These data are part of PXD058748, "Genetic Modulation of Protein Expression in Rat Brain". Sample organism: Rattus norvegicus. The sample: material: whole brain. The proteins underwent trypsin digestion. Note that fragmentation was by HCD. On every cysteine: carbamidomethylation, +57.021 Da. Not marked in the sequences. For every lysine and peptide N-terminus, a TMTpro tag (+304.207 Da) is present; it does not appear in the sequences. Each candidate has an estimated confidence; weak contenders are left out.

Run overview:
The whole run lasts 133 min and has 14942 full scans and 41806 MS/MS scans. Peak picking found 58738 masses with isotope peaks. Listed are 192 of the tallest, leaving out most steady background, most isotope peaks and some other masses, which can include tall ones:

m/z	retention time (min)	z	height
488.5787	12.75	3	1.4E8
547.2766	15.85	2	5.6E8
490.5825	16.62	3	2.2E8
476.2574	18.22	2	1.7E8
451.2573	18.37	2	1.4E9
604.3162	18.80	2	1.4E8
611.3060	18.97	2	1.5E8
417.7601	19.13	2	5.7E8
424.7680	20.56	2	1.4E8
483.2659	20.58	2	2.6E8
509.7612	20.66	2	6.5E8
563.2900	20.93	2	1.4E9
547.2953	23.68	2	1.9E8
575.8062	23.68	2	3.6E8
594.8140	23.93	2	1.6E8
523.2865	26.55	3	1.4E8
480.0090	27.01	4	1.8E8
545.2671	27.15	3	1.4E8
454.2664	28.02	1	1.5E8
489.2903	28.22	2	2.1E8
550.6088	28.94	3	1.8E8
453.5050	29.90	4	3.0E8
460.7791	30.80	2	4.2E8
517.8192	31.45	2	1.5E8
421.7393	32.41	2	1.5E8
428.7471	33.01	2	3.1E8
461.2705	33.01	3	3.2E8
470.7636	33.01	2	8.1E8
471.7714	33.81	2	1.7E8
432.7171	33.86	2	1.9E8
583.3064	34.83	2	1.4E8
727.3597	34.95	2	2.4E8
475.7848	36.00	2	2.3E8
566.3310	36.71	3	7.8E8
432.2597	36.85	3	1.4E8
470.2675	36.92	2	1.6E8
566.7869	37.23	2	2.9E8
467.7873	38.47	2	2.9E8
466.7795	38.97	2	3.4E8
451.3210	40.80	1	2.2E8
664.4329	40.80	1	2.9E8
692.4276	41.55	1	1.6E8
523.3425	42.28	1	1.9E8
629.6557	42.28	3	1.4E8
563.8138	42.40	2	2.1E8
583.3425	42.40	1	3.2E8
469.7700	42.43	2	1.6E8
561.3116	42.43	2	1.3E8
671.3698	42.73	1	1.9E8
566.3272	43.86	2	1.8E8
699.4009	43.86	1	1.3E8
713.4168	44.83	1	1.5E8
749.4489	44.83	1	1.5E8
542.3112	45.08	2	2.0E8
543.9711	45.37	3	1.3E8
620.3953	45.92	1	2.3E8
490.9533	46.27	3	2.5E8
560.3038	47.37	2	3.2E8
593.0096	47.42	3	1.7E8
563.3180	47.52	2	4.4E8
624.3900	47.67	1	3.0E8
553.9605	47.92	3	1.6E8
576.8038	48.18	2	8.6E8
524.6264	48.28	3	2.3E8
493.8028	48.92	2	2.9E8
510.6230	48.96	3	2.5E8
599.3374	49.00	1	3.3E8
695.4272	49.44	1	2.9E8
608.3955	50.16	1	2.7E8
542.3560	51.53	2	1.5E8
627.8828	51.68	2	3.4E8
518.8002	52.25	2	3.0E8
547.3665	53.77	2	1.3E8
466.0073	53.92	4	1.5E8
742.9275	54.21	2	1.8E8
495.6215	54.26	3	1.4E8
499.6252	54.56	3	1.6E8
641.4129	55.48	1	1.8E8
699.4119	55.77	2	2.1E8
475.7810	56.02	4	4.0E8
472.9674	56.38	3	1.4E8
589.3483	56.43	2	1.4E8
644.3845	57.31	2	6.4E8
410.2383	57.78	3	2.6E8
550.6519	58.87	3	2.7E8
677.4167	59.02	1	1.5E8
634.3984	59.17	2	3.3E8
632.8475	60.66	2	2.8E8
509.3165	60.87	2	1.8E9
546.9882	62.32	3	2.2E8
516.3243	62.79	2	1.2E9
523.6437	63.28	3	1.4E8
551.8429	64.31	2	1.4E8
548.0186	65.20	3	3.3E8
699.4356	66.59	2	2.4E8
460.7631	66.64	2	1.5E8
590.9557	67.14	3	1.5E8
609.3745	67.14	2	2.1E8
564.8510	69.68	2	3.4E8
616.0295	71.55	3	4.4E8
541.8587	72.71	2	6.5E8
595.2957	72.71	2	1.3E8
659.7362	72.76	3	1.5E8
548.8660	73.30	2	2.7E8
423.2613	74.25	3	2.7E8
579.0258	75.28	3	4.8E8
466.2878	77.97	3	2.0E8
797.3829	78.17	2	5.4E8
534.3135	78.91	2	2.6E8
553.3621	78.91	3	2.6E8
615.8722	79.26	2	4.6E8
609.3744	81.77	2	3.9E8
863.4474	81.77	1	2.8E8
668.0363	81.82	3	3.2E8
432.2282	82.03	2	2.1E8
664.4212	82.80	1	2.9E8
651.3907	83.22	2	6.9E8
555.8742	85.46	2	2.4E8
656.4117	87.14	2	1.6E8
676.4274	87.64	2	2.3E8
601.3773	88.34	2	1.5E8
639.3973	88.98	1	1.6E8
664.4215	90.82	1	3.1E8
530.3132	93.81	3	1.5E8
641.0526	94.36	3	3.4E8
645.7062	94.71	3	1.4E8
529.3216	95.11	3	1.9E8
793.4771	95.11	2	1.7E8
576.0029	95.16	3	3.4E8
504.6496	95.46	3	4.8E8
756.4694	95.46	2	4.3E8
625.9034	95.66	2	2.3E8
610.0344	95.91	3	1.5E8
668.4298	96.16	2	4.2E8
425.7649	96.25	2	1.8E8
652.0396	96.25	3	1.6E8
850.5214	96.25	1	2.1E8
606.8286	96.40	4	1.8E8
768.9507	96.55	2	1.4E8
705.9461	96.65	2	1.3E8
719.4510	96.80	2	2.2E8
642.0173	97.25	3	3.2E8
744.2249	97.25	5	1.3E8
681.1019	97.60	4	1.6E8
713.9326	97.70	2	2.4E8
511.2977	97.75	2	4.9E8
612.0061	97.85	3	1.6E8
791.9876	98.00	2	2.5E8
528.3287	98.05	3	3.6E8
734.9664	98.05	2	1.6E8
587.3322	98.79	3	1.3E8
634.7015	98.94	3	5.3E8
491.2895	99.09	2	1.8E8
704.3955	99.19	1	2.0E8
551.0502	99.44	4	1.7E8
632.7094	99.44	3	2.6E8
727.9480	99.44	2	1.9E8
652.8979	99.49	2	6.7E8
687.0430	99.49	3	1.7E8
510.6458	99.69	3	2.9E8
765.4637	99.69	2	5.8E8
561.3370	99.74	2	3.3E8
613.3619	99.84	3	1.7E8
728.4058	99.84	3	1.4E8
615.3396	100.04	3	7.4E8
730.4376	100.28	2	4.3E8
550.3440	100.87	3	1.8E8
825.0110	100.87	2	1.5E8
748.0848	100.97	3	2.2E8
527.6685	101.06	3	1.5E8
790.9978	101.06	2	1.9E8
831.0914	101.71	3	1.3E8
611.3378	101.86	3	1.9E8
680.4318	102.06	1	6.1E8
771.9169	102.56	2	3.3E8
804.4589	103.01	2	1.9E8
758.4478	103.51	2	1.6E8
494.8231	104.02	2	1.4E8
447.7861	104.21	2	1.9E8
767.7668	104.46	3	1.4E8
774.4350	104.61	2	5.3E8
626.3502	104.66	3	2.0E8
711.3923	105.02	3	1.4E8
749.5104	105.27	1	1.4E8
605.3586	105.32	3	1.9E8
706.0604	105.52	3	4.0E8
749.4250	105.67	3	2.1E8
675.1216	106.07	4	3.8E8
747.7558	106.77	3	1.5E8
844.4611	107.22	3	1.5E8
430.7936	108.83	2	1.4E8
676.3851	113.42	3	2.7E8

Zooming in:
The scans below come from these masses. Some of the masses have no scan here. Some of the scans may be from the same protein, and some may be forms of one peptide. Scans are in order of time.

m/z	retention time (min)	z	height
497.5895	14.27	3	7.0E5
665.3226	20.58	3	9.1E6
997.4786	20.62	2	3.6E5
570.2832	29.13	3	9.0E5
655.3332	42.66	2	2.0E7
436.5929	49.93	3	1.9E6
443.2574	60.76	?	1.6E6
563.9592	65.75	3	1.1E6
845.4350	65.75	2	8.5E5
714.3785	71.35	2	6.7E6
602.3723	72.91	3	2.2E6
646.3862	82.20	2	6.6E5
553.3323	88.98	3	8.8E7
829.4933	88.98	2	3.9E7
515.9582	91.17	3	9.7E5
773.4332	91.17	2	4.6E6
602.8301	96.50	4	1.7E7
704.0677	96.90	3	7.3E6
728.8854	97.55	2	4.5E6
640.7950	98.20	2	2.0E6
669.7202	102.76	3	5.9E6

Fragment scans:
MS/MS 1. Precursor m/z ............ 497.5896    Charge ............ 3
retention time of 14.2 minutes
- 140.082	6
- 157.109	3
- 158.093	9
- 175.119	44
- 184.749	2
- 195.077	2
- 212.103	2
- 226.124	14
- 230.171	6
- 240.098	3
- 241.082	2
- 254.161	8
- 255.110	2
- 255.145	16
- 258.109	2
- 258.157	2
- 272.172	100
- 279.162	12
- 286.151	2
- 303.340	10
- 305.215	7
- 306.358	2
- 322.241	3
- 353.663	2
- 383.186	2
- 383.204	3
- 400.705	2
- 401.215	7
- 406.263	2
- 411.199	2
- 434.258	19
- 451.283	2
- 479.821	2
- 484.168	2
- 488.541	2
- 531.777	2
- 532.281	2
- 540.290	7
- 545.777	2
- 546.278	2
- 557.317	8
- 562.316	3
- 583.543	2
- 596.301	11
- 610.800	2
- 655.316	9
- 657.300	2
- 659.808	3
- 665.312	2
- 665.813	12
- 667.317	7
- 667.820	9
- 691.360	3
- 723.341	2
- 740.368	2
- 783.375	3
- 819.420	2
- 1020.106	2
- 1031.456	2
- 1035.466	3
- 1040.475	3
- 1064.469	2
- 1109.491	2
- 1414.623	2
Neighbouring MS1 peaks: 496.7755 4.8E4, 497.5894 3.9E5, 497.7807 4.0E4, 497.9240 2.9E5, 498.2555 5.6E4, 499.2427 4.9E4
Hits:
1) EQEQDREPR - confident
What each peak is: 157.109 [y1-H2O]; 158.093 [y1-NH3]; 175.119 [y1]; 240.098 [internal-QE-H2O]; 254.161 [y2-H2O]; 255.145 [y2-NH3]; 258.109 [internal-QE]; 258.157 [internal-RE-CO]; 272.172 [y2]; 279.162 [y4(2+)]; 286.151 [internal-RE]; 305.215 [whole tag]; 383.204 [y3-H2O]; 400.705 [y6(2+)]; 401.215 [y3]; 406.263 [a1]; 434.258 [b1]; 540.290 [y4-NH3]; 545.777 [b6(2+)]; 546.278 [b6(2+)+i]; 557.317 [y4]; 562.316 [b2]; 655.316 [y5-NH3]; 691.360 [b3]; 783.375 [y6-NH3]; 819.420 [b4]; 1040.475 [y8-NH3]

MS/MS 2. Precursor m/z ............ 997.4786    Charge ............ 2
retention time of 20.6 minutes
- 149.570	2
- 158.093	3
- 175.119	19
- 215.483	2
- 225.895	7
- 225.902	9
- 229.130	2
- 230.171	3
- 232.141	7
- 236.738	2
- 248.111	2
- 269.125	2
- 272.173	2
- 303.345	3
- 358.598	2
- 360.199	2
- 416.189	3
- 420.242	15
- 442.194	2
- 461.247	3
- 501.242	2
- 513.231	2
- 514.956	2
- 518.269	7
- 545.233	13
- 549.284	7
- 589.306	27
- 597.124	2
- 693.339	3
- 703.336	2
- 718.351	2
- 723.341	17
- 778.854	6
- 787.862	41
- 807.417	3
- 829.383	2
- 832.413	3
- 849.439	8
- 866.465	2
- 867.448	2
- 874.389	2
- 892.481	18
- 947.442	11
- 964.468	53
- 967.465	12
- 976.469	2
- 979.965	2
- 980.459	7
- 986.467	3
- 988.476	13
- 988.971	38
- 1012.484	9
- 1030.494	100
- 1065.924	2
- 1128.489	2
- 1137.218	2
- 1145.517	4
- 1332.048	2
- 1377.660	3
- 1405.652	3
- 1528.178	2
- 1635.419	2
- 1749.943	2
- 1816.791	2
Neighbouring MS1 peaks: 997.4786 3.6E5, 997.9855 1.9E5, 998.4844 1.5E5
Hits:
1) DEGSRDPSQEAGTQGR - confident
What each peak is: 158.093 [y1-NH3]; 175.119 [y1]; 232.141 [y2]; 360.199 [y3]; 416.189 [internal-GSRD]; 420.242 [b1]; 442.194 [internal-PSQE]; 461.247 [y4]; 501.242 [y5-NH3]; 513.231 [internal-PSQEA]; 518.269 [y5]; 549.284 [b2]; 589.306 [y6]; 693.339 [b4]; 703.336 [b10(2+)]; 718.351 [y7]; 723.341 [y14(2+)]; 778.854 [y15-H2O(2+)]; 787.862 [y15(2+)]; 829.383 [y8-NH3]; 832.413 [b5-NH3]; 849.439 [b5]; 947.442 [b6-NH3]; 964.468 [b6]; 988.476 [parent-H2O(2+)]; 988.971 [parent-NH3(2+)]; 1012.484 [y10-H2O]; 1030.494 [y10]; 1128.489 [y11-NH3]; 1145.517 [y11]; 1377.660 [a10]; 1405.652 [b10]

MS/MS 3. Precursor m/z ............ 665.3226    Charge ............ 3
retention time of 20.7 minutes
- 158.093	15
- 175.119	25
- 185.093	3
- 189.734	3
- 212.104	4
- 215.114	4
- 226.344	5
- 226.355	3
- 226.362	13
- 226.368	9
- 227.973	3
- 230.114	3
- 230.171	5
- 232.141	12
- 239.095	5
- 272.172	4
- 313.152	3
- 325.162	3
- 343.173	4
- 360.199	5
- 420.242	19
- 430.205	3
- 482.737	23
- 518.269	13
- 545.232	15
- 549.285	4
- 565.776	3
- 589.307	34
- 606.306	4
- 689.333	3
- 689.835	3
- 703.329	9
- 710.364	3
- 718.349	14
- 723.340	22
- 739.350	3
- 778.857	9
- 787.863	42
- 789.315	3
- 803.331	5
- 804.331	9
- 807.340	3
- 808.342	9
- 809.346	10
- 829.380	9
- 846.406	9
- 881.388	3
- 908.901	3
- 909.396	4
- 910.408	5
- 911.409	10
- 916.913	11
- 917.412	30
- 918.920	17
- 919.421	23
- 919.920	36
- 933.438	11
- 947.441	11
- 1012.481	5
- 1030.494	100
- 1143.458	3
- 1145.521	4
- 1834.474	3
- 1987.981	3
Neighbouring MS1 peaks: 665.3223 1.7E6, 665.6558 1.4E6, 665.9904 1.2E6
Same neutral mass as scan 2, in a different charge state and at about the same time. Recurring here: scan 2's y3, y5, y6, y7, y10, y11, y14(2+) and y15(2+).
Hits:
1) DEGSRDPSQEAGTQGR - confident
What each peak is: 158.093 [y1-NH3]; 175.119 [y1]; 185.093 [internal-PS]; 212.104 [internal-TQ-H2O]; 215.114 [y2-NH3]; 230.114 [internal-TQ]; 232.141 [y2]; 313.152 [internal-PSQ]; 343.173 [y3-NH3]; 360.199 [y3]; 420.242 [b1]; 430.205 [internal-EGSR]; 482.737 [b6(2+)]; 518.269 [y5]; 549.285 [b2]; 565.776 [b8-H2O(2+)]; 589.307 [y6]; 606.306 [b3]; 703.329 [b10(2+)]; 718.349 [y7]; 723.340 [y14(2+)]; 778.857 [y15-H2O(2+)]; 787.863 [y15(2+)]; 829.380 [y8-NH3]; 846.406 [y8]; 933.438 [y9]; 947.441 [b6-NH3]; 1012.481 [y10-H2O]; 1030.494 [y10]; 1145.521 [y11]

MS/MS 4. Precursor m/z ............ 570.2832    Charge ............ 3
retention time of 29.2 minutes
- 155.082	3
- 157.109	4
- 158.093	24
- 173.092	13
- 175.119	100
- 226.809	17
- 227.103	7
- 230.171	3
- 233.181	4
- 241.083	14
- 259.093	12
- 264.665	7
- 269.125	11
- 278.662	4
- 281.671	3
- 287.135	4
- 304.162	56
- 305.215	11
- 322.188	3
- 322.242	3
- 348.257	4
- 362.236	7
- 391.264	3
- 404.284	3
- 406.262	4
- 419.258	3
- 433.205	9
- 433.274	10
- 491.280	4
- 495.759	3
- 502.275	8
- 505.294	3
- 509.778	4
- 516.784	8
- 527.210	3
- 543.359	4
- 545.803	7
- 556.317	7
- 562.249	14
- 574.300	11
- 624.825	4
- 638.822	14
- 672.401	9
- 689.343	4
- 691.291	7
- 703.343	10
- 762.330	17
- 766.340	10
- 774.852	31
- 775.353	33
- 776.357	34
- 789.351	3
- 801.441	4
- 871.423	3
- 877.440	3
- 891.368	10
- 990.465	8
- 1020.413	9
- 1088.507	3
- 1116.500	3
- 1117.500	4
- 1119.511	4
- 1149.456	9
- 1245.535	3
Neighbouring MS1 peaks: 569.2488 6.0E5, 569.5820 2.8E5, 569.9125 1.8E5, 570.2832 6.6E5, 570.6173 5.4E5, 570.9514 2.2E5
Hits:
1) VREEEAEEEER - confident
What each peak is: 157.109 [y1-H2O]; 158.093 [y1-NH3]; 175.119 [y1]; 241.083 [internal-EE-H2O]; 259.093 [internal-EE]; 287.135 [y2-NH3]; 304.162 [y2]; 305.215 [whole tag]; 404.284 [b1]; 433.205 [y3]; 509.778 [b6(2+)]; 543.359 [b2-NH3]; 562.249 [y4]; 574.300 [b7(2+)]; 638.822 [b8(2+)]; 672.401 [b3-NH3]; 691.291 [y5]; 703.343 [b9(2+)]; 762.330 [y6]; 801.441 [b4-NH3]; 891.368 [y7]; 1020.413 [y8]; 1149.456 [y9]

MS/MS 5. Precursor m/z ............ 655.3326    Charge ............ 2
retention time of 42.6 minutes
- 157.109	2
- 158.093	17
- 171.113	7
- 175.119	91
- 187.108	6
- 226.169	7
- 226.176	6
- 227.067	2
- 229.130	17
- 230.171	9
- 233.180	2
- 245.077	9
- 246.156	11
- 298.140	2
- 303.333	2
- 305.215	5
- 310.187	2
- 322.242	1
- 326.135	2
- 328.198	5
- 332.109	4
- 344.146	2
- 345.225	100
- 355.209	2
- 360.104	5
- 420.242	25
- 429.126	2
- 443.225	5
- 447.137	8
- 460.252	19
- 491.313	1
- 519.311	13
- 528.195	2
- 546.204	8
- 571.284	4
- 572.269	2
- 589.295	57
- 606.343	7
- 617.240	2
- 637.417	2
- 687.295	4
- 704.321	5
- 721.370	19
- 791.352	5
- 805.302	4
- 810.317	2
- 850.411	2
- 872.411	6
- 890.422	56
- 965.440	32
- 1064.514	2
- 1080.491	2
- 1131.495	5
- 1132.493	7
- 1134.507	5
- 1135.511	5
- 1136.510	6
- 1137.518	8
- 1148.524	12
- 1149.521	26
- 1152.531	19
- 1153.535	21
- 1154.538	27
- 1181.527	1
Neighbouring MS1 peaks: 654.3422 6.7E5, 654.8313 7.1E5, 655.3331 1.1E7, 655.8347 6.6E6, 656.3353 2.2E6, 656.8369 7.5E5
Hits:
1) DVSDEDVAR - confident
What each peak is: 157.109 [y1-H2O]; 158.093 [y1-NH3]; 171.113 [internal-VA]; 175.119 [y1]; 187.108 [internal-VS]; 227.067 [internal-DE-H2O]; 229.130 [y2-NH3]; 245.077 [internal-DE]; 246.156 [y2]; 305.215 [whole tag]; 326.135 [internal-EDV-H2O]; 328.198 [y3-NH3]; 332.109 [internal-SDE]; 344.146 [internal-EDV]; 345.225 [y3]; 360.104 [internal-DED]; 420.242 [b1]; 443.225 [y4-NH3]; 447.137 [internal-SDED]; 460.252 [y4]; 491.313 [a2]; 519.311 [b2]; 571.284 [y5-H2O]; 572.269 [y5-NH3]; 589.295 [y5]; 606.343 [b3]; 687.295 [y6-NH3]; 704.321 [y6]; 721.370 [b4]; 791.352 [y7]; 850.411 [b5]; 872.411 [y8-H2O]; 890.422 [y8]; 965.440 [b6]; 1064.514 [b7]

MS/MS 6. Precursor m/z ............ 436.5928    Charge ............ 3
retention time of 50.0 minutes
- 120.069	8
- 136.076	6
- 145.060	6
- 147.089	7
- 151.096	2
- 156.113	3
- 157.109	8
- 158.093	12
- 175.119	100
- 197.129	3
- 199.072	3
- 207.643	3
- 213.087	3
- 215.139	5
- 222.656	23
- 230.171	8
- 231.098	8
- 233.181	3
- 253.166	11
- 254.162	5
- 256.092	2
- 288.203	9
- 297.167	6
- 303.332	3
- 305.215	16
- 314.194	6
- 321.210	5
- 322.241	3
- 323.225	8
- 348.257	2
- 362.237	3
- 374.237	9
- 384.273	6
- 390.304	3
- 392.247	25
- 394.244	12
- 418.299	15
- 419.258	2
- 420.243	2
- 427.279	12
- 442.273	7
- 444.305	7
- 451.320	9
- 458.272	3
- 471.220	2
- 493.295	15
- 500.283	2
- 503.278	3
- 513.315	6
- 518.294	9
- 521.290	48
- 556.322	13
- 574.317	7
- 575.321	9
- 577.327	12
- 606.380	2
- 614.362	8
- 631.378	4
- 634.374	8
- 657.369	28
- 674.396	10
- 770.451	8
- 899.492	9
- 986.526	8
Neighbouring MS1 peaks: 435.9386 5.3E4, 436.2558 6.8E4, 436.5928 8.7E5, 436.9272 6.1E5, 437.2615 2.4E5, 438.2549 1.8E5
Hits:
1) SEITELRR - leaning
What each peak is: 157.109 [y1-H2O]; 158.093 [y1-NH3]; 175.119 [y1]; 197.129 [internal-IT-H2O]; 213.087 [internal-TE-H2O]; 215.139 [internal-IT]; 222.656 [y3(2+)]; 231.098 [internal-TE]; 305.215 [whole tag]; 314.194 [y2-NH3]; 392.247 [b1]; 394.244 [y6(2+)]; 427.279 [y3-NH3]; 444.305 [y3]; 493.295 [a2]; 500.283 [internal-TELR]; 503.278 [b2-H2O]; 521.290 [b2]; 556.322 [y4-NH3]; 606.380 [a3]; 634.374 [b3]; 657.369 [y5-NH3]; 674.396 [y5]; 770.451 [y6-NH3]; 899.492 [y7-NH3]

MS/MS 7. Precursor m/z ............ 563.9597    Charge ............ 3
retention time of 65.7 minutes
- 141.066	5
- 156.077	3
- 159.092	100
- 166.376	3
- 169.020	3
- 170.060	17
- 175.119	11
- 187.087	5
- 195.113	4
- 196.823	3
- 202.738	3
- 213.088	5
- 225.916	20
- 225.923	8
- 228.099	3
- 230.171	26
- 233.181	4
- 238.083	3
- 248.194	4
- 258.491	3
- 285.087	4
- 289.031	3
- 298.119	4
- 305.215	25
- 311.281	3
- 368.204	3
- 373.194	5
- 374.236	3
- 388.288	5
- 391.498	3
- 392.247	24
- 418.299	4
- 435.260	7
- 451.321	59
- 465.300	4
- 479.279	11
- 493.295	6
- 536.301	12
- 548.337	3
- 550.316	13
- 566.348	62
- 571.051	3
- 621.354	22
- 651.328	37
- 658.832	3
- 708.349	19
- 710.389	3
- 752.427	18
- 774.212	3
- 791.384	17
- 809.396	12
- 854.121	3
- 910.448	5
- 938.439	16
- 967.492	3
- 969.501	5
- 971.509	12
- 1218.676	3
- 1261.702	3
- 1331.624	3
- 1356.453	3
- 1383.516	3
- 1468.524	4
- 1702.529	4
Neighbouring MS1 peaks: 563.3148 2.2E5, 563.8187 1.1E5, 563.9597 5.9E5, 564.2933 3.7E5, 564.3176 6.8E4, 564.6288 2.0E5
Hits:
1) SSGDGTEWDK - confident
What each peak is: 159.092 [imm W]; 305.215 [whole tag]; 368.204 [y3-NH3(2+)]; 392.247 [b1]; 451.321 [y1]; 479.279 [b2]; 536.301 [b3]; 548.337 [y2-H2O]; 566.348 [y2]; 651.328 [b4]; 708.349 [b5]; 752.427 [y3]; 791.384 [b6-H2O]; 809.396 [b6]; 910.448 [a7]; 938.439 [b7]

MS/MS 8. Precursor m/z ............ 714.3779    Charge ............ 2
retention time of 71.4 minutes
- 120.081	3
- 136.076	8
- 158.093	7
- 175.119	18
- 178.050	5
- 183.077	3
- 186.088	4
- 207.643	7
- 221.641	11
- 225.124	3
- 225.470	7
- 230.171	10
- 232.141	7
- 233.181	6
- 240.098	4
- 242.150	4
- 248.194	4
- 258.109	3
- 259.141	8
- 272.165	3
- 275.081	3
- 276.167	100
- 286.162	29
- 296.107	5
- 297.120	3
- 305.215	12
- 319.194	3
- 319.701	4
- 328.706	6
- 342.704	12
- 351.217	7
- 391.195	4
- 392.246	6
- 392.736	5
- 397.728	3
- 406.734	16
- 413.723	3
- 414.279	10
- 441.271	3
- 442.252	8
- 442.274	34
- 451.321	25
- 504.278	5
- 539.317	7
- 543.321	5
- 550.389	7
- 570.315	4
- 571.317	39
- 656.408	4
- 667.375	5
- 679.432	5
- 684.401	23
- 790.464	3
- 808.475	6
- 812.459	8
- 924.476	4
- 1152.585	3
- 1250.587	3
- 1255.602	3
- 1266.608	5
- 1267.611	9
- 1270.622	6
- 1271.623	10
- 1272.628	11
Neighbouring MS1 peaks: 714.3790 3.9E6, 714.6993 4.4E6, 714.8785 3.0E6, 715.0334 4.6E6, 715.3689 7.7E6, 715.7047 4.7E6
Hits:
1) SFQQELDTR - confident
What each peak is: 120.081 [imm F]; 158.093 [y1-NH3]; 175.119 [y1]; 259.141 [y2-NH3]; 276.167 [y2]; 305.215 [whole tag]; 391.195 [y3]; 392.246 [b1]; 504.278 [y4]; 539.317 [b2]; 667.375 [b3]; 924.476 [b5]; 1152.585 [b7]

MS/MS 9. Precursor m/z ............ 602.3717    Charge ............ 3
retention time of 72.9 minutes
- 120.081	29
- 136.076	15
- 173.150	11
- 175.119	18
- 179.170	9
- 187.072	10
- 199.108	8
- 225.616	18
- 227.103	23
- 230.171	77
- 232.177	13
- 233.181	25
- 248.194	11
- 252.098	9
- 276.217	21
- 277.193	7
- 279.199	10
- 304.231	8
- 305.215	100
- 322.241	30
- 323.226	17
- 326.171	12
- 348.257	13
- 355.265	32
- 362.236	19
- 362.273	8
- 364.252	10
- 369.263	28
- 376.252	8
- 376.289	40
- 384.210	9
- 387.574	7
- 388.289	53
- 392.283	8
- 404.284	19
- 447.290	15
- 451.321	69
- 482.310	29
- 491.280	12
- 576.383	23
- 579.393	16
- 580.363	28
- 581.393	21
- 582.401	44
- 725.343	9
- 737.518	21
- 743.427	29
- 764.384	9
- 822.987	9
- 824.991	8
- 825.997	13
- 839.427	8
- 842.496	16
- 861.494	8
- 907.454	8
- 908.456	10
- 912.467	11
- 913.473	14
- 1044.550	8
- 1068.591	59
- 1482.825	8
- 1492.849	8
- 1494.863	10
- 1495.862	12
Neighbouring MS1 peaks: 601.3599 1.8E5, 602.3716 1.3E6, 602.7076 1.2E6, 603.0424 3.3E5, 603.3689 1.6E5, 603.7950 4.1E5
Hits:
1) KPEVYEK - confident
What each peak is: 136.076 [imm Y]; 305.215 [whole tag]; 326.171 [internal-PEV]; 369.263 [b1(2+)]; 451.321 [y1]; 482.310 [b3(2+)]; 580.363 [y2]; 737.518 [b1]; 743.427 [y3]; 842.496 [y4]; 1068.591 [y6]

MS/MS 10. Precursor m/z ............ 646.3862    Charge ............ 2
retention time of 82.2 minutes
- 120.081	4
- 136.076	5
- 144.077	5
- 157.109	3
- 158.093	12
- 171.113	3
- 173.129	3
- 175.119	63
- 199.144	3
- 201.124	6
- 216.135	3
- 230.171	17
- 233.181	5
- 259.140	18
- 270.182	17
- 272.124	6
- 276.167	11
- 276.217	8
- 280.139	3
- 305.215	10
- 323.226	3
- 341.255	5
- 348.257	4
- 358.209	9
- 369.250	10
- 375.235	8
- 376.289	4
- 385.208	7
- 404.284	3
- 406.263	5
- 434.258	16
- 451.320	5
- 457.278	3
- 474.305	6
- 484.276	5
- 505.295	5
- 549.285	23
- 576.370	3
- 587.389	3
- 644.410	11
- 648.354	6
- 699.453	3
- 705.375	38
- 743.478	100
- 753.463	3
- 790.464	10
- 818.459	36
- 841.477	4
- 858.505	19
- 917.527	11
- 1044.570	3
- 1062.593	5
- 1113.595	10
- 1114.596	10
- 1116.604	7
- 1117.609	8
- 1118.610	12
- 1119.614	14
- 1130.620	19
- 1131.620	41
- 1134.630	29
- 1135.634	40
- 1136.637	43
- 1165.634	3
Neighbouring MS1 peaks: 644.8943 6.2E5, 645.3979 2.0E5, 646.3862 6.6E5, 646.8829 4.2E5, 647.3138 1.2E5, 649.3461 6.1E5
Hits:
1) EDVGLVVTR - fairly confident
What each peak is: 157.109 [y1-H2O]; 158.093 [y1-NH3]; 171.113 [internal-GL]; 173.129 [internal-VT-CO]; 175.119 [y1]; 199.144 [internal-VV]; 201.124 [internal-VT]; 259.140 [y2-NH3]; 270.182 [internal-VGL]; 272.124 [internal-DVG]; 276.167 [y2]; 305.215 [whole tag]; 358.209 [y3-NH3]; 369.250 [internal-VGLV]; 375.235 [y3]; 385.208 [internal-DVGL]; 406.263 [a1]; 434.258 [b1]; 457.278 [y4-NH3]; 474.305 [y4]; 549.285 [b2]; 587.389 [y5]; 644.410 [y6]; 648.354 [b3]; 705.375 [b4]; 743.478 [y7]; 790.464 [a5]; 818.459 [b5]; 841.477 [y8-NH3]; 858.505 [y8]; 917.527 [b6]

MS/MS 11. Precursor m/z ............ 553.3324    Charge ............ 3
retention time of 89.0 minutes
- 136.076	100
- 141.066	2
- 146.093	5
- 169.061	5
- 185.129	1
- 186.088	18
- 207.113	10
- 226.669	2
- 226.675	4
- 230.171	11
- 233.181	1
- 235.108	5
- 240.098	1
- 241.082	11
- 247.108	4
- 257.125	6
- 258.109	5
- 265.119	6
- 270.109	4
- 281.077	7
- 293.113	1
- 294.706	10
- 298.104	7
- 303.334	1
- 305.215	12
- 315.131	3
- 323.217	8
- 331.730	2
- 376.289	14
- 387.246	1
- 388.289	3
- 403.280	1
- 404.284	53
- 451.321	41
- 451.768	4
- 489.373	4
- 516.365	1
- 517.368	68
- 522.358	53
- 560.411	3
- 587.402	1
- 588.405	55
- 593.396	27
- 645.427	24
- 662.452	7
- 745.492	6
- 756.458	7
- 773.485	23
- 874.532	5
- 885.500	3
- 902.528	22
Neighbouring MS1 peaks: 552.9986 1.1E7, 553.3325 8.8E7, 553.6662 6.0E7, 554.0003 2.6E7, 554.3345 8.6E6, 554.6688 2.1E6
Hits:
1) VLAGQEYAAK - confident
What each peak is: 136.076 [imm Y]; 185.129 [internal-LA]; 186.088 [internal-GQ]; 207.113 [internal-YA-CO]; 235.108 [internal-YA]; 240.098 [internal-QE-H2O]; 257.125 [internal-AGQ]; 258.109 [internal-QE]; 265.119 [internal-EY-CO]; 293.113 [internal-EY]; 305.215 [whole tag]; 315.131 [internal-GQE]; 376.289 [a1]; 404.284 [b1]; 451.321 [y1]; 489.373 [a2]; 517.368 [b2]; 522.358 [y2]; 560.411 [a3]; 588.405 [b3]; 593.396 [y3]; 645.427 [b4]; 745.492 [a5]; 756.458 [y4]; 773.485 [b5]; 874.532 [a6]; 885.500 [y5]; 902.528 [b6]

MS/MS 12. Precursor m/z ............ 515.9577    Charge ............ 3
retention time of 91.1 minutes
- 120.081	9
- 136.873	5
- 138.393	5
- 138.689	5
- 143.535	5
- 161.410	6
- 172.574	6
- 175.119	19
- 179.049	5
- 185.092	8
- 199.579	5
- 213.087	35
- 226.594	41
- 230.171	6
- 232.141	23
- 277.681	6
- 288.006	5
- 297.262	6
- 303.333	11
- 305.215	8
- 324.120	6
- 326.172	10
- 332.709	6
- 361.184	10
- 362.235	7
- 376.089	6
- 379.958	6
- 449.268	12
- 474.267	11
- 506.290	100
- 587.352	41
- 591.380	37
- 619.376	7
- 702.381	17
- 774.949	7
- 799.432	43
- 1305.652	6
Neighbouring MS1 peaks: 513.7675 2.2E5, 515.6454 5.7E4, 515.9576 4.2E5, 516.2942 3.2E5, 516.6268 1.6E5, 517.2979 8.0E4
Hits:
1) GSGLQPDLIEGR - confident
What each peak is: 175.119 [y1]; 185.092 [internal-PD-CO]; 213.087 [internal-PD]; 232.141 [y2]; 305.215 [whole tag]; 326.172 [internal-PDL]; 361.184 [y3]; 362.235 [b1]; 449.268 [b2]; 474.267 [y4]; 506.290 [b3]; 587.352 [y5]; 591.380 [a4]; 619.376 [b4]; 702.381 [y6]; 799.432 [y7]

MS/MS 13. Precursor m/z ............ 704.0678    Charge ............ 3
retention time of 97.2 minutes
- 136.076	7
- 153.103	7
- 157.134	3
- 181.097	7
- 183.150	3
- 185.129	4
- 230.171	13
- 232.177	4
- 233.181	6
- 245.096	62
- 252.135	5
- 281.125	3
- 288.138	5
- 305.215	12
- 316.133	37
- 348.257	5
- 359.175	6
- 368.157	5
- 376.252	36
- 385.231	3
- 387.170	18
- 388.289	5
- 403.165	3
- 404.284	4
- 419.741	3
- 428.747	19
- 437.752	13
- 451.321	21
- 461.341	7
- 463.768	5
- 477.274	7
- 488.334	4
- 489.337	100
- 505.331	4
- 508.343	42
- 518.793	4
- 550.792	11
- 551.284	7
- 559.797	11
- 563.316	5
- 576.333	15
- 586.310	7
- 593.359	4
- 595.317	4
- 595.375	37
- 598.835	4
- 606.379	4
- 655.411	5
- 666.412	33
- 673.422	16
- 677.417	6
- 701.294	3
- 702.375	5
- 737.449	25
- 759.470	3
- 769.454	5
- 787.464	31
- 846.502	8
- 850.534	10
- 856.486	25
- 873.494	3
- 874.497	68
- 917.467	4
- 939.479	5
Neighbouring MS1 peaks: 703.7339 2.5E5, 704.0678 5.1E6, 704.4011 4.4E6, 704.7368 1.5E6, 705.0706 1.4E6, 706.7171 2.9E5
Hits:
1) ALPSNSPM(ox)AALAASGK - confident
What each peak is: 157.134 [internal-AL-CO]; 185.129 [internal-AL]; 245.096 [internal-PM(ox)]; 305.215 [whole tag]; 316.133 [internal-PM(ox)A]; 348.257 [a1]; 376.252 [b1]; 387.170 [internal-PM(ox)AA]; 403.165 [internal-SPM(ox)A]; 451.321 [y1]; 461.341 [a2]; 489.337 [b2]; 508.343 [y2]; 595.375 [y3]; 655.411 [b4-H2O]; 666.412 [y4]; 673.422 [b4]; 737.449 [y5]; 759.470 [a5]; 769.454 [b5-H2O]; 787.464 [b5]; 846.502 [a6]; 850.534 [y6]; 856.486 [b6-H2O]; 874.497 [b6]

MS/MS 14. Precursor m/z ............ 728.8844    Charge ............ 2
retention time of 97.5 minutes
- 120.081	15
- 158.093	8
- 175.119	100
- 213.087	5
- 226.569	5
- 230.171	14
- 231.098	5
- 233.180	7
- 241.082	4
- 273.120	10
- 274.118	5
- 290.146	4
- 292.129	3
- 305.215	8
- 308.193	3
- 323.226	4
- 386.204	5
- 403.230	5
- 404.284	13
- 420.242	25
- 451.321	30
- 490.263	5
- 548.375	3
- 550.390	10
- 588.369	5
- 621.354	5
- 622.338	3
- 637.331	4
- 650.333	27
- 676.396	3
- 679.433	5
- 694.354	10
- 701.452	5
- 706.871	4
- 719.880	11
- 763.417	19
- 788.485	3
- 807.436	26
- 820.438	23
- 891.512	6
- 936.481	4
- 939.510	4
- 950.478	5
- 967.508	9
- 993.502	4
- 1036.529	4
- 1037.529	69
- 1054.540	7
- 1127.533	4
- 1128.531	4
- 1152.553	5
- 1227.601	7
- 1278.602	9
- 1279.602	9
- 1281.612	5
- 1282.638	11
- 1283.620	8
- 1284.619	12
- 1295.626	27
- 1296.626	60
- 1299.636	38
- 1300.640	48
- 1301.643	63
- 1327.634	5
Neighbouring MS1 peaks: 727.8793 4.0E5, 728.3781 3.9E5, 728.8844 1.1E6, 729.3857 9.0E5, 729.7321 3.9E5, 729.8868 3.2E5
Hits:
1) DTEIGFSLDR - confident
What each peak is: 120.081 [imm F]; 158.093 [y1-NH3]; 175.119 [y1]; 213.087 [internal-TE-H2O]; 231.098 [internal-TE]; 273.120 [y2-NH3]; 274.118 [internal-GFS-H2O]; 290.146 [y2]; 292.129 [internal-GFS]; 305.215 [whole tag]; 386.204 [y3-NH3]; 403.230 [y3]; 420.242 [b1]; 490.263 [y4]; 622.338 [a3]; 637.331 [y5]; 650.333 [b3]; 694.354 [y6]; 719.880 [parent-H2O(2+)]; 763.417 [b4]; 807.436 [y7]; 820.438 [b5]; 936.481 [y8]; 939.510 [a6]; 967.508 [b6]; 1036.529 [b7-H2O]; 1037.529 [y9]; 1054.540 [b7]

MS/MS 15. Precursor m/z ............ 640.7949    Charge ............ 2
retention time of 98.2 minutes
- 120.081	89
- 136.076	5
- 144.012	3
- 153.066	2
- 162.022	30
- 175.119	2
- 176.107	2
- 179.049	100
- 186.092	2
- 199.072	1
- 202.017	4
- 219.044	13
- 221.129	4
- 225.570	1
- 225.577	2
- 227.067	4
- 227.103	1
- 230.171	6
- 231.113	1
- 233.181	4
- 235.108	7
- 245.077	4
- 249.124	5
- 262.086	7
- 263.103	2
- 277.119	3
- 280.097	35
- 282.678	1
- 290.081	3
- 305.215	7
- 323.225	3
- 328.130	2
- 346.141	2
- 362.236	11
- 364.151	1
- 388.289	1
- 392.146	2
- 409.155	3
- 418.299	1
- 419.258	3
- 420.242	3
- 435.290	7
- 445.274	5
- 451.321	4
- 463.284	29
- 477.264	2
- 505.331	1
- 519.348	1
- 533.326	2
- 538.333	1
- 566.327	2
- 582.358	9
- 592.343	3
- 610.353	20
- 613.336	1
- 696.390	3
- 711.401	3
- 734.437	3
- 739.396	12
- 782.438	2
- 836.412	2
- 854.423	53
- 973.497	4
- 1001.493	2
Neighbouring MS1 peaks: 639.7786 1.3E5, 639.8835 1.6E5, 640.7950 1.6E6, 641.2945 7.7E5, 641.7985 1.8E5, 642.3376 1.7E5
Hits:
1) GTFEDFTC - confident
What each peak is: 120.081 [imm F]; 179.049 [y1]; 221.129 [internal-TF-CO]; 227.067 [internal-ED-H2O]; 231.113 [internal-TF-H2O]; 235.108 [internal-DF-CO]; 245.077 [internal-ED]; 249.124 [internal-TF]; 262.086 [y2-H2O]; 263.103 [internal-DF]; 277.119 [internal-FE]; 280.097 [y2]; 305.215 [whole tag]; 346.141 [internal-DFT-H2O]; 362.236 [b1]; 364.151 [internal-DFT]; 392.146 [internal-FED]; 409.155 [y3-H2O]; 435.290 [a2]; 445.274 [b2-H2O]; 463.284 [b2]; 582.358 [a3]; 592.343 [b3-H2O]; 610.353 [b3]; 711.401 [a4]; 739.396 [b4]; 836.412 [b5-H2O]; 854.423 [b5]; 973.497 [a6]; 1001.493 [b6]

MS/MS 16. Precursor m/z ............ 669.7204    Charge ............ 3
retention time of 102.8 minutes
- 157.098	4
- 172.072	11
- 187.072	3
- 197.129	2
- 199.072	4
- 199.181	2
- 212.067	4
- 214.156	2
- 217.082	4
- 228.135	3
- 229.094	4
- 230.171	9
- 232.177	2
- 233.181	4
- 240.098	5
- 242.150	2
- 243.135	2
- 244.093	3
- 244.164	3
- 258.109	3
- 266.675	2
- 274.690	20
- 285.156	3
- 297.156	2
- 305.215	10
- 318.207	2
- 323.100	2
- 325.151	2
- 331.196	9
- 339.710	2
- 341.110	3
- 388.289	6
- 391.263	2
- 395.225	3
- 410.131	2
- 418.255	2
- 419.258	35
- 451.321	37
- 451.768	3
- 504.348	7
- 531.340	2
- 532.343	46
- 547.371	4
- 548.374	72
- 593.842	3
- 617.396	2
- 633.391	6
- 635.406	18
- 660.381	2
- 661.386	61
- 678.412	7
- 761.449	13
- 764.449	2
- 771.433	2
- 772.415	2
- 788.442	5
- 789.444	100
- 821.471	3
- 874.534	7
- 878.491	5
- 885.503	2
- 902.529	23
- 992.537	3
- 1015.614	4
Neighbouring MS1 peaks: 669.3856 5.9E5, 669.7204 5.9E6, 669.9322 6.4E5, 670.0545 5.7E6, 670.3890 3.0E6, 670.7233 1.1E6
Hits:
1) NLEQILNGGESPK - confident
What each peak is: 172.072 [internal-NG]; 187.072 [internal-GE]; 199.072 [internal-ES-H2O]; 214.156 [internal-QI-CO]; 217.082 [internal-ES]; 228.135 [internal-LN]; 229.094 [internal-NGG]; 240.098 [internal-EQ-H2O]; 242.150 [internal-QI]; 243.135 [internal-LE]; 244.093 [internal-GGE]; 258.109 [internal-EQ]; 274.690 [y2(2+)]; 285.156 [internal-LNG]; 305.215 [whole tag]; 318.207 [y3(2+)]; 391.263 [a1]; 419.258 [b1]; 451.321 [y1]; 504.348 [a2]; 532.343 [b2]; 548.374 [y2]; 617.396 [y3-H2O]; 633.391 [a3]; 635.406 [y3]; 661.386 [b3]; 761.449 [a4]; 764.449 [y4]; 771.433 [b4-H2O]; 772.415 [b4-NH3]; 789.444 [b4]; 821.471 [y5]; 874.534 [a5]; 878.491 [y6]; 885.503 [b5-NH3]; 902.529 [b5]; 992.537 [y7]; 1015.614 [b6]

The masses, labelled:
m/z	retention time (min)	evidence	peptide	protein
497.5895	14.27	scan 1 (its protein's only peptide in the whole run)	EQEQDREPR	Prpf40b (rests on one peptide)
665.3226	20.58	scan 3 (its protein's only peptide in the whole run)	DEGSRDPSQEAGTQGR	Ogfr (rests on one peptide)
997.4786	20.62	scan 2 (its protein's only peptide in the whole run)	DEGSRDPSQEAGTQGR	Ogfr (rests on one peptide)
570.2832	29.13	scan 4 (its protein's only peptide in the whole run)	VREEEAEEEER	Mx2 (or a close relative) (rests on one peptide)
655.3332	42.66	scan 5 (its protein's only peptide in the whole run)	DVSDEDVAR	Vps16 (rests on one peptide)
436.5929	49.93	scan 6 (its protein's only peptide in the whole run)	SEITELRR (uncertain)	KRT10 of Homo sapiens (or a close relative), a contaminant, if the peptide is right (rests on one peptide)
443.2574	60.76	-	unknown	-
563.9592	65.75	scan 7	SSGDGTEWDK	Strn3
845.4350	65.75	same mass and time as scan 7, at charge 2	SSGDGTEWDK	Strn3
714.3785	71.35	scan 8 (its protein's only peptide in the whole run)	SFQQELDTR	Tsnax (rests on one peptide)
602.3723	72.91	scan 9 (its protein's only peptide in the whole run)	KPEVYEK	Clmn (rests on one peptide)
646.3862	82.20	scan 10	EDVGLVVTR	Sorcs2
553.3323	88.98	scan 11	VLAGQEYAAK	Camk2a
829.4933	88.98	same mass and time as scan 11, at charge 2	VLAGQEYAAK	Camk2a
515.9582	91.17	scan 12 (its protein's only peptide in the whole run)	GSGLQPDLIEGR	Ank1 (rests on one peptide)
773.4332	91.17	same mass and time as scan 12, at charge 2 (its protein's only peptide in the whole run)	GSGLQPDLIEGR	Ank1 (rests on one peptide)
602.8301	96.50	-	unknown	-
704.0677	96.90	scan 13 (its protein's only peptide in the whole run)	ALPSNSPM(ox)AALAASGK	Vapb (rests on one peptide)
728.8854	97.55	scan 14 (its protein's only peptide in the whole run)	DTEIGFSLDR	Gpr107 (rests on one peptide)
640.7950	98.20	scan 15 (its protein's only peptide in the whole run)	GTFEDFTC	Asic1 (rests on one peptide)
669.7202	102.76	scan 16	NLEQILNGGESPK	Strn3

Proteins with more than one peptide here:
- Scans 7 and 16: 2 peptides of Striatin-3 (Strn3, P58405). These scans cover residues 217-229 and 319-328 of its 794 residues.